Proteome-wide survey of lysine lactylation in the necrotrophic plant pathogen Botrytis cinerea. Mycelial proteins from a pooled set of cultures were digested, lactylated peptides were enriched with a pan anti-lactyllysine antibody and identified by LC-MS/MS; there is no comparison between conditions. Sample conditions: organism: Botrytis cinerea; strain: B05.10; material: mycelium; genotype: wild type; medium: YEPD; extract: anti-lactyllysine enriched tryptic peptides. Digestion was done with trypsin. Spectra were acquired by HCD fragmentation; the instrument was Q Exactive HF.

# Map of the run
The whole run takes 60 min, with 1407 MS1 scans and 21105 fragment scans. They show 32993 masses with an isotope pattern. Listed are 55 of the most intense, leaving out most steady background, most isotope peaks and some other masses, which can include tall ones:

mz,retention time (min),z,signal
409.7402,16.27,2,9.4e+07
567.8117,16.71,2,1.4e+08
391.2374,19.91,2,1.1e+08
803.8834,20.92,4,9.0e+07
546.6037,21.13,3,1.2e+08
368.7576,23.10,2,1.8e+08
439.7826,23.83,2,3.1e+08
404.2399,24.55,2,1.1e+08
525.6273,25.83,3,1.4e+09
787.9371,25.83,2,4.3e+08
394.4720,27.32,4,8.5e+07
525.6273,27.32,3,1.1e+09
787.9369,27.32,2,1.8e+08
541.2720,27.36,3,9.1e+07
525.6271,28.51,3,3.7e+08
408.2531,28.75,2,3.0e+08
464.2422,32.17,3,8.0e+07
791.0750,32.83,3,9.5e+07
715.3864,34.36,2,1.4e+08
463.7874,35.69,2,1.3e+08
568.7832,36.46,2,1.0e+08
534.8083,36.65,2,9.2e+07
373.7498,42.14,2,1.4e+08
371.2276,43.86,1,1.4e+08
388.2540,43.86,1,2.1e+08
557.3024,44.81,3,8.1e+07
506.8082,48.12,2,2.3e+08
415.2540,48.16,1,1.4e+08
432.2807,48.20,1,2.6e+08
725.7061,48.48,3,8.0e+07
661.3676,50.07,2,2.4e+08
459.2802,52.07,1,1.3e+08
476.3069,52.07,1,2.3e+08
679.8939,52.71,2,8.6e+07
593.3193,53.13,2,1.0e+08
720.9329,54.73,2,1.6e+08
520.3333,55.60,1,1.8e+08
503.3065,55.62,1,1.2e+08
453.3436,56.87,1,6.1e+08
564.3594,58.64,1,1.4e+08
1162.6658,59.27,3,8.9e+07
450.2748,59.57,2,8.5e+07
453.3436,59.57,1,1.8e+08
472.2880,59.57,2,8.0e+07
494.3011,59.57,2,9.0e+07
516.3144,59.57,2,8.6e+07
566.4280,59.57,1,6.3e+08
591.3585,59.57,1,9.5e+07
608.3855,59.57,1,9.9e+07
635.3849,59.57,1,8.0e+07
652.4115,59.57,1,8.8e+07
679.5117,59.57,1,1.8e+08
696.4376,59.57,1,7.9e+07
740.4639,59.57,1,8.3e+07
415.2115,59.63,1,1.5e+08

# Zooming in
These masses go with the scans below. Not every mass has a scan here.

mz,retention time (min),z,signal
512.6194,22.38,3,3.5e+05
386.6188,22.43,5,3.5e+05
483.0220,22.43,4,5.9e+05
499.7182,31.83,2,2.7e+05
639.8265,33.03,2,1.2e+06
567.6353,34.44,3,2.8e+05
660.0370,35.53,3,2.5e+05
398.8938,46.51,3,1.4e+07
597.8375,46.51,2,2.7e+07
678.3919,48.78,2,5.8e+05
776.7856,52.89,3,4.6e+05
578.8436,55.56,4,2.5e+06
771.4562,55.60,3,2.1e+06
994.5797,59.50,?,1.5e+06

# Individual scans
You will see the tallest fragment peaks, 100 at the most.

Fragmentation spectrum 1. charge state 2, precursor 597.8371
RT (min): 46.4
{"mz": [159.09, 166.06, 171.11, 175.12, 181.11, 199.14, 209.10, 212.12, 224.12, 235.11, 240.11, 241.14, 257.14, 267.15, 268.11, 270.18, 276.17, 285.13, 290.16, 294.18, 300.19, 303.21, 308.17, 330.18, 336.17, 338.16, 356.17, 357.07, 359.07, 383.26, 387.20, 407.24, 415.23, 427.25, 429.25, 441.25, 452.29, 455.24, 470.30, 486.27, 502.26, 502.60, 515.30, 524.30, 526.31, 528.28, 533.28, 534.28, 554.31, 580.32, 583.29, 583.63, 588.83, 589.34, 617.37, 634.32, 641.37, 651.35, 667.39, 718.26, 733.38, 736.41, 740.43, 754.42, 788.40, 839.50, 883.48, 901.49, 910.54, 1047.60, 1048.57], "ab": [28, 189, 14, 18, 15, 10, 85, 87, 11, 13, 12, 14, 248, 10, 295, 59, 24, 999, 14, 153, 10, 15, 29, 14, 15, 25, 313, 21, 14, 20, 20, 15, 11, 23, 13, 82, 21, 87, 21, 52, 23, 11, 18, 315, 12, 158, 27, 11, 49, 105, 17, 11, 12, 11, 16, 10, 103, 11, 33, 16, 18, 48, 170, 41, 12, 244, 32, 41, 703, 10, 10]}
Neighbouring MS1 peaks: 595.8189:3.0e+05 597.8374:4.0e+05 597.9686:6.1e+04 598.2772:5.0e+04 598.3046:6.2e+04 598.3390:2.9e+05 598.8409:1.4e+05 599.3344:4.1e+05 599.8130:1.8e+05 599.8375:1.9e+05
Putative peptide: FHAVVISFFK
Confidence: 99%
Alternative assignments: none in contention
What each peak is: {"internal AV": 171.11, "internal HA-CO": 181.11, "internal VV": 199.14, "internal HA": 209.10, "internal SF": 235.11, "a2": 257.14, "internal AVV": 270.18, "y2-H2O": 276.17, "b2": 285.13, "y2": 294.18, "internal VIS": 300.19, "internal HAV": 308.17, "b3-H2O": 338.16, "b3": 356.17, "internal AVVI": 383.26, "internal HAVV": 407.24, "a4": 427.25, "y3": 441.25, "b4": 455.24, "y9-H2O++": 515.30, "y9++": 524.30, "a5": 526.31, "y4": 528.28, "b5": 554.31, "p-H2O++": 588.83, "y5": 641.37, "b6": 667.39, "b7-H2O": 736.41, "y6": 740.43, "b7": 754.42, "y7": 839.50, "b8-H2O": 883.48, "b8": 901.49, "y8": 910.54, "y9": 1047.60}

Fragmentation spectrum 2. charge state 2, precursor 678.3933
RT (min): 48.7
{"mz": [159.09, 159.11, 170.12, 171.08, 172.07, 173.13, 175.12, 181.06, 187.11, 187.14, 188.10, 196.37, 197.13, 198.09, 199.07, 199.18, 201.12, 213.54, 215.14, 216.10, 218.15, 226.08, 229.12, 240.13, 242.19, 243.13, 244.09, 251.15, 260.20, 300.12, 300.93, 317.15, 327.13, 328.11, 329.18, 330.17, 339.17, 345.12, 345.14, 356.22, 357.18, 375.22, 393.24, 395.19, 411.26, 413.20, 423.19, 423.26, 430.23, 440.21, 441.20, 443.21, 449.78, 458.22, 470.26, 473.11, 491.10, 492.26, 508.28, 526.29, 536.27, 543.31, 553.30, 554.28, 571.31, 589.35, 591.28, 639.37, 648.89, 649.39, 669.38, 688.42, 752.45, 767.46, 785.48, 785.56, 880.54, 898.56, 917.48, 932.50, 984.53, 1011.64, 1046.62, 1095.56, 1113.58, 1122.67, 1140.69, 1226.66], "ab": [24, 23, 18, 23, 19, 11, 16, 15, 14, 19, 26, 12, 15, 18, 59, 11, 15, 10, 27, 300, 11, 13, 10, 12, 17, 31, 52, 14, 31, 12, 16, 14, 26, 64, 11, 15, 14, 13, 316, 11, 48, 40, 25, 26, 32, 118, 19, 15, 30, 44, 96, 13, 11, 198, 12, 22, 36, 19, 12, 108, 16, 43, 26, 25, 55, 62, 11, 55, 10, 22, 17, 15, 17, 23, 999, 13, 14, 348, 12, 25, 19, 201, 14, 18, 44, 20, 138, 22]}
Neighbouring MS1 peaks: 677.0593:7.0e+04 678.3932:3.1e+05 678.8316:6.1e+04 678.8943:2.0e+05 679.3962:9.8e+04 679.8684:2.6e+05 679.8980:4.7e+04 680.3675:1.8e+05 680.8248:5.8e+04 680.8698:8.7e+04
Putative peptide: TNELLPVK(hib)DLK
Confidence: 90%
Alternative assignments: none in contention
What each peak is: {"a2": 188.10, "internal PV": 197.13, "b2-H2O": 198.09, "b2-NH3": 199.07, "internal DL-CO": 201.12, "internal EL-CO": 215.14, "b2": 216.10, "internal NE-H2O": 226.08, "internal DL": 229.12, "y2-H2O": 242.19, "internal EL": 243.13, "internal NE": 244.09, "y2": 260.20, "a3": 317.15, "b3-H2O": 327.13, "b3-NH3": 328.11, "internal K(hib)D": 330.17, "internal NEL-H2O": 339.17, "b3": 345.14, "internal ELL": 356.22, "internal NEL": 357.18, "y3": 375.22, "y6++": 393.24, "internal PVK(hib)": 411.26, "a4": 430.23, "b4-H2O": 440.21, "b4-NH3": 441.20, "y7++": 449.78, "b4": 458.22, "internal NELL": 470.26, "internal PVK(hib)D": 526.29, "a5": 543.31, "b5-H2O": 553.30, "b5-NH3": 554.28, "b5": 571.31, "y4": 589.35, "internal PVK(hib)DL": 639.37, "y5": 688.42, "y6-H2O": 767.46, "y6": 785.48, "y7-H2O": 880.54, "y7": 898.56, "y8": 1011.64, "y9-H2O": 1122.67, "y9": 1140.69}

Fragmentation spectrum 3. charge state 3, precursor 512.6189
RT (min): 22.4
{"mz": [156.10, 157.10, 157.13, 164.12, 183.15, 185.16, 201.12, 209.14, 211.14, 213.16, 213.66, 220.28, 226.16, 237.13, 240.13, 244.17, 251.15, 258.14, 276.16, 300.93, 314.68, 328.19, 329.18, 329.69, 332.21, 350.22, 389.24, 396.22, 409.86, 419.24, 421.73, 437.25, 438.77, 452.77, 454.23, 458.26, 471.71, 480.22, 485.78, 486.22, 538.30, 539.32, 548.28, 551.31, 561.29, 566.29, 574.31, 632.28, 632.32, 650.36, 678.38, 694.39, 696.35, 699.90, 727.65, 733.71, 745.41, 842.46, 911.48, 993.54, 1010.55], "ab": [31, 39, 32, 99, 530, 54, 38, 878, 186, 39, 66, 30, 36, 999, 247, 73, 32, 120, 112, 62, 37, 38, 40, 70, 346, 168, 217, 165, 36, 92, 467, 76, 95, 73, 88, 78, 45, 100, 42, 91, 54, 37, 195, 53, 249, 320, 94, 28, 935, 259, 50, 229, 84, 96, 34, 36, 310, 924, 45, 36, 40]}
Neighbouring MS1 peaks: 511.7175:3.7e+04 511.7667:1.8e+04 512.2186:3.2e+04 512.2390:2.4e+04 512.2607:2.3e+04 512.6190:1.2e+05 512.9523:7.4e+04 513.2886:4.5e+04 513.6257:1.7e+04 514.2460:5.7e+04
Putative peptide: HVLSEKPIAGDLEK
Confidence: 99%
Alternative assignments: none in contention
What each peak is: {"internal PI-CO": 183.15, "internal VL-CO": 185.16, "internal LS": 201.12, "a2": 209.14, "internal PI": 211.14, "internal VL": 213.16, "internal KP": 226.16, "b2": 237.13, "y2-H2O": 258.14, "y2": 276.16, "b3-H2O": 332.21, "b3": 350.22, "y3": 389.24, "b7++": 396.22, "b4-H2O": 419.24, "y8++": 421.73, "b4": 437.25, "b8++": 452.77, "internal PIAGD": 454.23, "internal LSEK": 458.26, "y9++": 485.78, "a5": 538.30, "b5-H2O": 548.28, "y5": 561.29, "b5": 566.29, "b11++": 574.31, "y6": 632.32, "y12++": 650.36, "b6": 694.39, "y13++": 699.90, "y7": 745.41, "y8": 842.46}

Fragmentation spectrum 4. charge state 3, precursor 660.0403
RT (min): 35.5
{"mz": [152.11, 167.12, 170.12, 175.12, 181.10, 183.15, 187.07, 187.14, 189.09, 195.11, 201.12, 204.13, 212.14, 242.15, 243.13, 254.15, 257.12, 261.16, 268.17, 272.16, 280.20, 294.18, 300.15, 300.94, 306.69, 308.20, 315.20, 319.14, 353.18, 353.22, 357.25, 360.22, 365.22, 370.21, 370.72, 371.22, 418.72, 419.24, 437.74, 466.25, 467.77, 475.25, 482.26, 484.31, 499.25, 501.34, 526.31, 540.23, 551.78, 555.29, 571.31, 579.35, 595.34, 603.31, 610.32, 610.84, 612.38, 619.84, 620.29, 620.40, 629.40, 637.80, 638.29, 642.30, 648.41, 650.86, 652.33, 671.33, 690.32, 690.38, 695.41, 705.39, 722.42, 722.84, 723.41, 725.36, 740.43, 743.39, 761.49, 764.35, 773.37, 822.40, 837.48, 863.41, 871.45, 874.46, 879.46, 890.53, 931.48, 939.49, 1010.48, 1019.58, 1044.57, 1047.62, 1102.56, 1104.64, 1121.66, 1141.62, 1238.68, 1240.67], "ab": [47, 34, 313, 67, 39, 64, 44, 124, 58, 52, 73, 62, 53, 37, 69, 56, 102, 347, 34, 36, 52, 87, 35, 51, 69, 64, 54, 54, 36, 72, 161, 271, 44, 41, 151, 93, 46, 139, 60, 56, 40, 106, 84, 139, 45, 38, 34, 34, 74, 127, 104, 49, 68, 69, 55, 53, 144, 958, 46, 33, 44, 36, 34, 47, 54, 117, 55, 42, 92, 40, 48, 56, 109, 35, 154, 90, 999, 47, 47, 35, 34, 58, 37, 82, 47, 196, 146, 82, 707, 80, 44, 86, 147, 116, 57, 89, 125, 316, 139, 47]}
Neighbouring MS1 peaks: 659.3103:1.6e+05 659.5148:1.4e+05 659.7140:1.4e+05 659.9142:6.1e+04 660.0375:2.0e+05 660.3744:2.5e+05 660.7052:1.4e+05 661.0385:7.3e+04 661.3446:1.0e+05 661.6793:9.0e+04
Putative peptide: KLEIQQPPLGK(hib)GQDVGGK
Confidence: 90%
Alternative assignments: none in contention
What each peak is: {"internal PP-CO": 167.12, "internal PP": 195.11, "y2": 204.13, "internal IQ": 242.15, "internal LE": 243.13, "internal QQ": 257.12, "y3": 261.16, "internal PLG": 268.17, "internal GK(hib)": 272.16, "b5++": 306.69, "internal PPL": 308.20, "b3-H2O": 353.22, "y4": 360.22, "internal PPLG": 365.22, "internal IQQ": 370.21, "b6++": 370.72, "b3": 371.22, "b7++": 419.24, "y8++": 437.74, "y9++": 466.25, "b8++": 467.77, "y5": 475.25, "b4": 484.31, "internal EIQQ": 499.25, "y11++": 571.31, "internal PPLGK(hib)": 579.35, "b5-NH3": 595.34, "y6": 603.31, "y12-H2O++": 610.84, "b5": 612.38, "y12++": 619.84, "b6-H2O": 722.42, "b6-NH3": 723.41, "b6": 740.43, "b7": 837.48, "y8": 874.46, "y9": 931.48, "y10": 1044.57, "b9": 1047.62, "b10": 1104.64, "y11": 1141.62, "y12": 1238.68}

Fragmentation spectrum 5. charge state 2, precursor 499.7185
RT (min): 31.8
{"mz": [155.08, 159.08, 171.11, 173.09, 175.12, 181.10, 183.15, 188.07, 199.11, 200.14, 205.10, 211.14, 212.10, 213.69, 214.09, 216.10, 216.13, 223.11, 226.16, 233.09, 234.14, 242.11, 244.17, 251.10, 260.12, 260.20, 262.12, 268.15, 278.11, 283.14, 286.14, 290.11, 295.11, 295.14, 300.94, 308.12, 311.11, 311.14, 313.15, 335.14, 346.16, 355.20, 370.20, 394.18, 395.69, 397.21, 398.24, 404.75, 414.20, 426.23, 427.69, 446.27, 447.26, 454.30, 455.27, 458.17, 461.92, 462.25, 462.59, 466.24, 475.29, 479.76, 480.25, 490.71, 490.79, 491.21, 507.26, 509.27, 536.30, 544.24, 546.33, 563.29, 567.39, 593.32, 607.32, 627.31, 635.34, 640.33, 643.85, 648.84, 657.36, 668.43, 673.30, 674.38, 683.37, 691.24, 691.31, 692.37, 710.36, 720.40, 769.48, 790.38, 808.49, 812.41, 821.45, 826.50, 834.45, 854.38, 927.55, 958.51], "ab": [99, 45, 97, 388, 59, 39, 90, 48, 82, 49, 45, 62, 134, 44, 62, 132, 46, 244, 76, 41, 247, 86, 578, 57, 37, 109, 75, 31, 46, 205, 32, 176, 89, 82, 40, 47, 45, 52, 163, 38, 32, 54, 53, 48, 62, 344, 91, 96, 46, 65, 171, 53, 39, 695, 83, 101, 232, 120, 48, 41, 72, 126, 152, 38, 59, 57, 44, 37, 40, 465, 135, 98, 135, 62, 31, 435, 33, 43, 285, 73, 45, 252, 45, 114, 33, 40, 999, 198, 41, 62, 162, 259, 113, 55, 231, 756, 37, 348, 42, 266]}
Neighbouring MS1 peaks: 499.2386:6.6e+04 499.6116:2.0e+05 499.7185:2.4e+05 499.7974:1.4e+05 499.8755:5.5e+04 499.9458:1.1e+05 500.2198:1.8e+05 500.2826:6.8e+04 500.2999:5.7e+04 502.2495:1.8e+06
Putative peptide: GSYFM(ox)YSK
Confidence: 99%
Alternative assignments: none in contention
What each peak is: {"y2-H2O": 216.13, "y2": 234.14, "b3-H2O": 290.11, "b3": 308.12, "y5++": 346.16, "y6-CH4SO++": 395.69, "y3": 397.21, "y6++": 427.69, "internal YFM(ox)": 458.17, "y4-CH4SO": 480.25, "p-H2O++": 490.71, "y4": 544.24, "y5-CH4SO": 627.31, "y5-H2O": 673.30, "y5": 691.31, "y6-CH4SO": 790.38, "y6": 854.38}

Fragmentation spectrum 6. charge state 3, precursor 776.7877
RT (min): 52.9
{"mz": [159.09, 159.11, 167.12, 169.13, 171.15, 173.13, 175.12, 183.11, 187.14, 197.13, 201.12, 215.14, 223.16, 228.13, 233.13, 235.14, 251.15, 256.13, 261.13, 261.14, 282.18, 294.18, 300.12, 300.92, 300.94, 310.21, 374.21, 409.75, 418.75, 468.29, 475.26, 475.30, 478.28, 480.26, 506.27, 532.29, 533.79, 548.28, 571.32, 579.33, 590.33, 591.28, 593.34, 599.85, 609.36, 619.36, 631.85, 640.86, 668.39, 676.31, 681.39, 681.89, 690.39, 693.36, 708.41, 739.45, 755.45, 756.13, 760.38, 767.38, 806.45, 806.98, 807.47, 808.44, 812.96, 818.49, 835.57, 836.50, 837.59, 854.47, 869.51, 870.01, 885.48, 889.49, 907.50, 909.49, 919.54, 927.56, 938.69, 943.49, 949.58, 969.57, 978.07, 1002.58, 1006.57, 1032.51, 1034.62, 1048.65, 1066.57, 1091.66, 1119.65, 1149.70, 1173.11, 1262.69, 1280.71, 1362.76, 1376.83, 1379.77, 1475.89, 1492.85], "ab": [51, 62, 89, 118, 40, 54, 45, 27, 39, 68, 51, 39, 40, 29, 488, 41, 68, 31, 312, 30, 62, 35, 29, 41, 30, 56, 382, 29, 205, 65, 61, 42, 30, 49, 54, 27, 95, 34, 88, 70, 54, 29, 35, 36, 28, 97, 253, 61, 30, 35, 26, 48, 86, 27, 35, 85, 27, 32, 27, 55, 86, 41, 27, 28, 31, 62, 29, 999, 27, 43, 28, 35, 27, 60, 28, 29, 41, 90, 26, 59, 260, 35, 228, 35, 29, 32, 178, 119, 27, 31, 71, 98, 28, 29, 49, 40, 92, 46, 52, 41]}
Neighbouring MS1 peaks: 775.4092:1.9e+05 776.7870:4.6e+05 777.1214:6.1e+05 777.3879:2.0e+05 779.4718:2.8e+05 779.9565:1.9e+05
Putative peptide: M(ox)LITGIAHVNLTVLPGTLHLAK
Confidence: 99%
Alternative assignments: none in contention
What each peak is: {"internal IT-CO": 187.14, "b2-CH4SO": 197.13, "y2-NH3": 201.12, "internal IT": 215.14, "internal LH-CO": 223.16, "internal NL": 228.13, "a2": 233.13, "internal LH": 251.15, "internal PGT": 256.13, "b2": 261.13, "b3-CH4SO": 310.21, "b3": 374.21, "y8-H2O++": 409.75, "y8++": 418.75, "y4": 468.29, "b4": 475.26, "y9++": 475.30, "internal PGTLH": 506.27, "b5": 532.29, "b10++": 533.79, "b11++": 590.33, "internal PGTLHL": 619.36, "b12-H2O++": 631.85, "b12++": 640.86, "b13-H2O++": 681.39, "b13++": 690.39, "y7": 739.45, "p-CH4SO+++": 755.45, "y15++": 806.98, "y8-H2O": 818.49, "y8": 836.50, "y18++": 927.56, "y9": 949.58, "y19-NH3++": 969.57, "y19++": 978.07, "b10-CH4SO": 1002.58, "y20++": 1034.62, "y10": 1048.65, "b10": 1066.57, "y11": 1149.70, "b12-H2O": 1262.69, "b12": 1280.71, "y13": 1376.83, "b13": 1379.77, "y14": 1475.89, "b14": 1492.85}

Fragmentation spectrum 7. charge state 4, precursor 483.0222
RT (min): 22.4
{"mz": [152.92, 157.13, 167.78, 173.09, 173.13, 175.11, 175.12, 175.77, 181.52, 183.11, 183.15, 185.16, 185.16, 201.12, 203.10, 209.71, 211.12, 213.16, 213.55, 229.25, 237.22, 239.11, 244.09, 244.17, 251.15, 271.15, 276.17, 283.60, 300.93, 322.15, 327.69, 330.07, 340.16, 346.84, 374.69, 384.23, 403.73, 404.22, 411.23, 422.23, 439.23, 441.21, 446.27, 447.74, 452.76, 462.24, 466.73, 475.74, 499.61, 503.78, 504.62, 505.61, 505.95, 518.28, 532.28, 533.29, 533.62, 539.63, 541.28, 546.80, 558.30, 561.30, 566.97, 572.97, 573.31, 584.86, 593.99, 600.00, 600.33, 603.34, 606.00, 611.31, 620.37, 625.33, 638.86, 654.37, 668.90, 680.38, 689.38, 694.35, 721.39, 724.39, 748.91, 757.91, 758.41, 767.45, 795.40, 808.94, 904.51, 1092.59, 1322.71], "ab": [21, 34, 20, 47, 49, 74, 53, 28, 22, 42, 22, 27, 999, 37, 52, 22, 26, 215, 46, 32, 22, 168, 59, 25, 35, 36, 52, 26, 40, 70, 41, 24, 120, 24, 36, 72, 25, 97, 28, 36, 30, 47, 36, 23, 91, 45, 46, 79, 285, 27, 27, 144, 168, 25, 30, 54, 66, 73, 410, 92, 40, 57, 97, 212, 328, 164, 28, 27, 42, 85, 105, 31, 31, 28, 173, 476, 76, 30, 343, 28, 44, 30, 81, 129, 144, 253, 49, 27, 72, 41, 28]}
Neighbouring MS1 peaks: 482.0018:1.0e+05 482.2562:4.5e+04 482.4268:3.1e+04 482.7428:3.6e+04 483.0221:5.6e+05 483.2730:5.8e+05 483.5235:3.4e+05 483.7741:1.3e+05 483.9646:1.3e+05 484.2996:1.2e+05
Putative peptide: LVTTHTALSTHLLHQTR
Confidence: 99%
Alternative assignments: none in contention
What each peak is: {"internal TA": 173.09, "internal VT-CO": 173.13, "internal TT-CO": 175.11, "y1": 175.12, "internal VT-H2O": 183.11, "a2": 185.16, "internal VT": 201.12, "internal TT": 203.10, "internal TH-CO": 211.12, "b2": 213.16, "internal TH": 239.11, "internal HL": 251.15, "y4++": 271.15, "y2": 276.17, "internal TTH-H2O": 322.15, "y5++": 327.69, "internal TTH": 340.16, "y6++": 384.23, "y3": 404.22, "internal VTTH": 439.23, "internal TTHT": 441.21, "y7++": 452.76, "y13+++": 505.61, "y13+++ M+1": 505.95, "y4": 541.28, "y9++": 546.80, "y15+++": 572.97, "y15+++ M+1": 573.31, "y10++": 603.34, "y16+++": 606.00, "y11++": 638.86, "y5": 654.37, "y12-H2O++": 680.38, "y12++": 689.38, "b7": 724.39, "y13-H2O++": 748.91, "y13++": 757.91, "y13++ M+1": 758.41, "y6": 767.45, "y7": 904.51, "y9": 1092.59}

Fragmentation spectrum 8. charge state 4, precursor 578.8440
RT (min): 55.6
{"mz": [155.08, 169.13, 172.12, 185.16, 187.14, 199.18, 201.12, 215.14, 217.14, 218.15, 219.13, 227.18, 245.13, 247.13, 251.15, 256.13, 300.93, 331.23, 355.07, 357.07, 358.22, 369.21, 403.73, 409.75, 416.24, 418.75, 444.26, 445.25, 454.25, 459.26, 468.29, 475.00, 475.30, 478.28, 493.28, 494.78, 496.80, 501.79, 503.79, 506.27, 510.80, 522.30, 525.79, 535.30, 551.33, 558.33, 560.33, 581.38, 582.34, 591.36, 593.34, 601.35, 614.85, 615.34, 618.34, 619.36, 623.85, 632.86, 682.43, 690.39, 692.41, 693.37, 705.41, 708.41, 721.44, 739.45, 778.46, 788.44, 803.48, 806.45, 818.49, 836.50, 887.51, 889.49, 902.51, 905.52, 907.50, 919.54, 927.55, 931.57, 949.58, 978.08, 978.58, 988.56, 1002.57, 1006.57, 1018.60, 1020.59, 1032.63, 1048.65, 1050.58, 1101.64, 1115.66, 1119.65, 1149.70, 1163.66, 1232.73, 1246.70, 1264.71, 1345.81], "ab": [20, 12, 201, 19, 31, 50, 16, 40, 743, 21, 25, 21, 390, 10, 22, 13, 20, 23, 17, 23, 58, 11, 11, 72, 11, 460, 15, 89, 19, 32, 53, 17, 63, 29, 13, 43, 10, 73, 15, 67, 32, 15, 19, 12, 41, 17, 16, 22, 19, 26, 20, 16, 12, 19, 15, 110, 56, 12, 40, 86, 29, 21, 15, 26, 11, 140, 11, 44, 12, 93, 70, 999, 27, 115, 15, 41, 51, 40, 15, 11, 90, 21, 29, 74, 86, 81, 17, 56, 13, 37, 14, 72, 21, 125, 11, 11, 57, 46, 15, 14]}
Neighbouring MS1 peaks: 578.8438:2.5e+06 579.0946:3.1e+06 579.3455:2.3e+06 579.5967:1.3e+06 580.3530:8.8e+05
Compared with scan 6, the neutral mass is about 15.99 Da lighter. Recurring here: scan 6's y8, y8++, y9, y9++, y10, y11, y18++ and y19++. Moved by the same mass, divided by the ion's charge: that scan's b2 to 245.13, b3 to 358.22, b4 to 459.26, b10 to 1050.58, b10++ to 525.79.
Putative peptide: MLITGIAHVNLTVLPGTLHLAK
Confidence: 99%
Alternative assignments: none in contention
What each peak is: {"internal PG": 155.08, "internal IT-CO": 187.14, "internal LI-CO": 199.18, "y2-NH3": 201.12, "internal IT": 215.14, "a2": 217.14, "y2": 218.15, "internal LI": 227.18, "b2": 245.13, "internal LH": 251.15, "internal PGT": 256.13, "y3": 331.23, "b3": 358.22, "internal LPGT": 369.21, "y8-H2O++": 409.75, "y8++": 418.75, "b4": 459.26, "y4": 468.29, "y9++": 475.30, "internal PGTLH": 506.27, "b10++": 525.79, "y5": 581.38, "b11++": 582.34, "internal PGTLHL": 619.36, "b12-H2O++": 623.85, "b12++": 632.86, "y6": 682.43, "y7-H2O": 721.44, "y7": 739.45, "b15-H2O++": 778.46, "y8-H2O": 818.49, "y8": 836.50, "y18++": 927.55, "y9-H2O": 931.57, "y9": 949.58, "y19++": 978.08, "y19++ M+1": 978.58, "y10": 1048.65, "b10": 1050.58, "y11": 1149.70, "b11": 1163.66, "b12-H2O": 1246.70, "b12": 1264.71}

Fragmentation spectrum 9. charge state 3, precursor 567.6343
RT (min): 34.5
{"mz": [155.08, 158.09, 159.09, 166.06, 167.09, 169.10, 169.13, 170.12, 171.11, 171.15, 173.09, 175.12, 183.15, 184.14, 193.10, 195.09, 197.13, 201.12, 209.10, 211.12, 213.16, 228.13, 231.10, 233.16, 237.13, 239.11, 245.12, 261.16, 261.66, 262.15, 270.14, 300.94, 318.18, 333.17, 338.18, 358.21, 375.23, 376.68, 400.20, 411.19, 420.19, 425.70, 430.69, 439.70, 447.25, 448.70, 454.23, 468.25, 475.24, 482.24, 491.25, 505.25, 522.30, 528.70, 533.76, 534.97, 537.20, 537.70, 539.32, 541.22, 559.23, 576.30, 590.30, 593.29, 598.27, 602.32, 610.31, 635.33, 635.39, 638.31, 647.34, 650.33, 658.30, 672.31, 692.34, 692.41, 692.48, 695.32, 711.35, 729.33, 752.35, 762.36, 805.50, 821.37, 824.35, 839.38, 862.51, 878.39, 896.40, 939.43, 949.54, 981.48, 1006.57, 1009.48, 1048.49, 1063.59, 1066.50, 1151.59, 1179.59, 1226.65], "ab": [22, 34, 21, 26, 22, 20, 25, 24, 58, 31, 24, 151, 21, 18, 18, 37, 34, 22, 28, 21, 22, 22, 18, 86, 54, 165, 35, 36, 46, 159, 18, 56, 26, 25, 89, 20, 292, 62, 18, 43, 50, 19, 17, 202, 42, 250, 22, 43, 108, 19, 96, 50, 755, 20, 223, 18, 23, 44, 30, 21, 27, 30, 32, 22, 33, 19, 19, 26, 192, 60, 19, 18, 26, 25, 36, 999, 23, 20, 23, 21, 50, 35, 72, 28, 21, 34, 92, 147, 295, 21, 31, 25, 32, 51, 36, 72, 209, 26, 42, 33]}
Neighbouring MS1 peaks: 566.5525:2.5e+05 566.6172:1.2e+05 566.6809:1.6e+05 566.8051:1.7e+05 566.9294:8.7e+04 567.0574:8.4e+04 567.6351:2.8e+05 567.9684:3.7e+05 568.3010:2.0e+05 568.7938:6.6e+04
Putative peptide: THVHYGGSGLGLFISR
Confidence: 99%
Alternative assignments: none in contention
What each peak is: {"y1-NH3": 158.09, "internal GL": 171.11, "y1": 175.12, "internal IS": 201.12, "a2": 211.12, "internal GLG": 228.13, "internal LF-CO": 233.16, "internal HV": 237.13, "b2": 239.11, "y2-NH3": 245.12, "internal LF": 261.16, "y4++": 261.66, "y2": 262.15, "internal GLF": 318.18, "b3": 338.18, "y3-NH3": 358.21, "y3": 375.23, "b7++": 376.68, "internal VHY": 400.20, "b8-H2O++": 411.19, "b8++": 420.19, "b9-H2O++": 439.70, "a4": 447.25, "b9++": 448.70, "b4": 475.24, "b10++": 505.25, "y4": 522.30, "b11++": 533.76, "b12++": 590.30, "a5": 610.31, "y5": 635.39, "b5": 638.31, "y6": 692.41, "b6": 695.32, "b7": 752.35, "y7": 805.50, "b8-H2O": 821.37, "b8": 839.38, "y8": 862.51, "b9-H2O": 878.39, "b9": 896.40, "y9": 949.54, "a10": 981.48, "y10": 1006.57, "b10": 1009.48, "b11-H2O": 1048.49, "y11": 1063.59, "b11": 1066.50, "a12": 1151.59, "b12": 1179.59, "y12": 1226.65}

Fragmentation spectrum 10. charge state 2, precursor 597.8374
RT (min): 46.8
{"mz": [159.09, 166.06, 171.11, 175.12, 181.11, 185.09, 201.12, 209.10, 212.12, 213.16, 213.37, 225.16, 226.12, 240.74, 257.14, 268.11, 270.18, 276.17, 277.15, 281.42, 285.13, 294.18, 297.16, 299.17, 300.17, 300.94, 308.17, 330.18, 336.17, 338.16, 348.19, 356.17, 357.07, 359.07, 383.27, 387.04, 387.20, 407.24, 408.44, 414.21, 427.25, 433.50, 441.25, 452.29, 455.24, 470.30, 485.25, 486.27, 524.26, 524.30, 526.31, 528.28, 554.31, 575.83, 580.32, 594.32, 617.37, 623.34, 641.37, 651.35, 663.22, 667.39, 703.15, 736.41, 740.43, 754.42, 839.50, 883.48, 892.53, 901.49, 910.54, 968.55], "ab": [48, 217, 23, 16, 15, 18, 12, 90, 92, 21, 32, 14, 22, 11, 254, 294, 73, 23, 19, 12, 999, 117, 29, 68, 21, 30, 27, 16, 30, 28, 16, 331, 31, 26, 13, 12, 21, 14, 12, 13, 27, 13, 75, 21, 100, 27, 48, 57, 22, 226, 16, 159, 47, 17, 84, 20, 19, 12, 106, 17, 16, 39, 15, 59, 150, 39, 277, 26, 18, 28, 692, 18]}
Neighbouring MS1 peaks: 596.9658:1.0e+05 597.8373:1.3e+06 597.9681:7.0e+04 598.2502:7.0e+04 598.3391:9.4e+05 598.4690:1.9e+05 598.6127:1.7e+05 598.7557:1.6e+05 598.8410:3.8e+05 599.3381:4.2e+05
Same precursor as scan 1 and at about the same time. The peaks in common include scan 1's y2, y3, y4, y5, y6, y7, y8 and y9++.
Putative peptide: FHAVVISFFK
Confidence: 99%
Alternative assignments: none in contention
What each peak is: {"internal AV": 171.11, "internal HA-CO": 181.11, "internal IS": 201.12, "internal HA": 209.10, "internal VI": 213.16, "a2": 257.14, "internal AVV": 270.18, "y2-H2O": 276.17, "y2-NH3": 277.15, "b2": 285.13, "y2": 294.18, "internal HAV": 308.17, "internal ISF-H2O": 330.18, "b3-H2O": 338.16, "internal ISF": 348.19, "b3": 356.17, "internal AVVI": 383.27, "internal HAVV": 407.24, "a4": 427.25, "y3": 441.25, "b4": 455.24, "y9++": 524.30, "a5": 526.31, "y4": 528.28, "b5": 554.31, "y5": 641.37, "b6": 667.39, "b7-H2O": 736.41, "y6": 740.43, "b7": 754.42, "y7": 839.50, "b8-H2O": 883.48, "y8-H2O": 892.53, "b8": 901.49, "y8": 910.54}

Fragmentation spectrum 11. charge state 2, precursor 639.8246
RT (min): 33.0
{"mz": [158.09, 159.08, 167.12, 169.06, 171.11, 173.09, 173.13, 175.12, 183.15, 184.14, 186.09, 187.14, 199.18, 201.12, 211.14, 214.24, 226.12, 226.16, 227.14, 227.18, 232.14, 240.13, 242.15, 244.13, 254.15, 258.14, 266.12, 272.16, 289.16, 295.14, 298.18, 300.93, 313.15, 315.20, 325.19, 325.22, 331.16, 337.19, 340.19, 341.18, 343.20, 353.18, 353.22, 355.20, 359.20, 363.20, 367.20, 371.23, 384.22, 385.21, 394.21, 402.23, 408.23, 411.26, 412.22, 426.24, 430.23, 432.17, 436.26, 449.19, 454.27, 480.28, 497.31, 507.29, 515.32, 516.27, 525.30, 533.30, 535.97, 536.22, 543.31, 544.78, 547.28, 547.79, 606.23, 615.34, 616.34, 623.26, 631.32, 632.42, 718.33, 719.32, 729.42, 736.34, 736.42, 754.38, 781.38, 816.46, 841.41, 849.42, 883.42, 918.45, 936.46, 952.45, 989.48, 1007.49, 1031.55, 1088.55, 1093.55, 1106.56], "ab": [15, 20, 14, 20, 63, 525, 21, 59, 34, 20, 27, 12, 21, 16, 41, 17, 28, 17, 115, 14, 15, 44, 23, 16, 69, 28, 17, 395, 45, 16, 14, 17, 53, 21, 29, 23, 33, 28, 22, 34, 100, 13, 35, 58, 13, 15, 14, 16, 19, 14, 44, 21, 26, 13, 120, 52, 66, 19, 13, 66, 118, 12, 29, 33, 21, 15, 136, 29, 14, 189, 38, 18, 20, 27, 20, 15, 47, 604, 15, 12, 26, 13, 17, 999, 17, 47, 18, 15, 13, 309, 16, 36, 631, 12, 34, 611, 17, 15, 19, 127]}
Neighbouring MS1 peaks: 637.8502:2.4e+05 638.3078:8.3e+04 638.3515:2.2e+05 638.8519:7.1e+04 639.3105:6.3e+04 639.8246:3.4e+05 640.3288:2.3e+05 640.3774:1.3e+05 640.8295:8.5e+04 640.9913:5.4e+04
Putative peptide: TAVASIISSC(cam)GGR
Confidence: 99%
Alternative assignments: none in contention
What each peak is: {"y1-NH3": 158.09, "internal AS": 159.08, "internal AV": 171.11, "b2": 173.09, "internal SI-CO": 173.13, "y1": 175.12, "internal II-CO": 199.18, "internal SI": 201.12, "internal II": 227.18, "y2": 232.14, "internal VAS-H2O": 240.13, "internal AVA": 242.15, "b3-H2O": 254.15, "internal VAS": 258.14, "b3": 272.16, "y3": 289.16, "a4": 315.20, "b4-H2O": 325.19, "b4": 343.20, "internal VASI": 371.23, "a5": 402.23, "b5-H2O": 412.22, "b5": 430.23, "y4-NH3": 432.17, "y4": 449.19, "a6": 515.32, "b6-H2O": 525.30, "y5": 536.22, "b6": 543.31, "y11-H2O++": 544.78, "y6-NH3": 606.23, "y6": 623.26, "y7-H2O": 718.33, "y7-NH3": 719.32, "y7": 736.34, "y8": 849.42, "y9-H2O": 918.45, "y9": 936.46, "y10-H2O": 989.48, "y10": 1007.49, "y11-H2O": 1088.55, "y11": 1106.56}

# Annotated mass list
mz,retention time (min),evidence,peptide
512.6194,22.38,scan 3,HVLSEKPIAGDLEK
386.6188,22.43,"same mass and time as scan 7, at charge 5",LVTTHTALSTHLLHQTR
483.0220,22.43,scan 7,LVTTHTALSTHLLHQTR
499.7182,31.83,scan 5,GSYFM(ox)YSK
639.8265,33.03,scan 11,TAVASIISSC(cam)GGR
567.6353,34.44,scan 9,THVHYGGSGLGLFISR
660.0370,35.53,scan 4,KLEIQQPPLGK(hib)GQDVGGK
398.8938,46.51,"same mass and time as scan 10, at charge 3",FHAVVISFFK
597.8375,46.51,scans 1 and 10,FHAVVISFFK
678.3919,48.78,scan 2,TNELLPVK(hib)DLK
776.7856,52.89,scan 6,M(ox)LITGIAHVNLTVLPGTLHLAK
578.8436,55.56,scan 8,MLITGIAHVNLTVLPGTLHLAK
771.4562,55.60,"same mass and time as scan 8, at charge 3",MLITGIAHVNLTVLPGTLHLAK
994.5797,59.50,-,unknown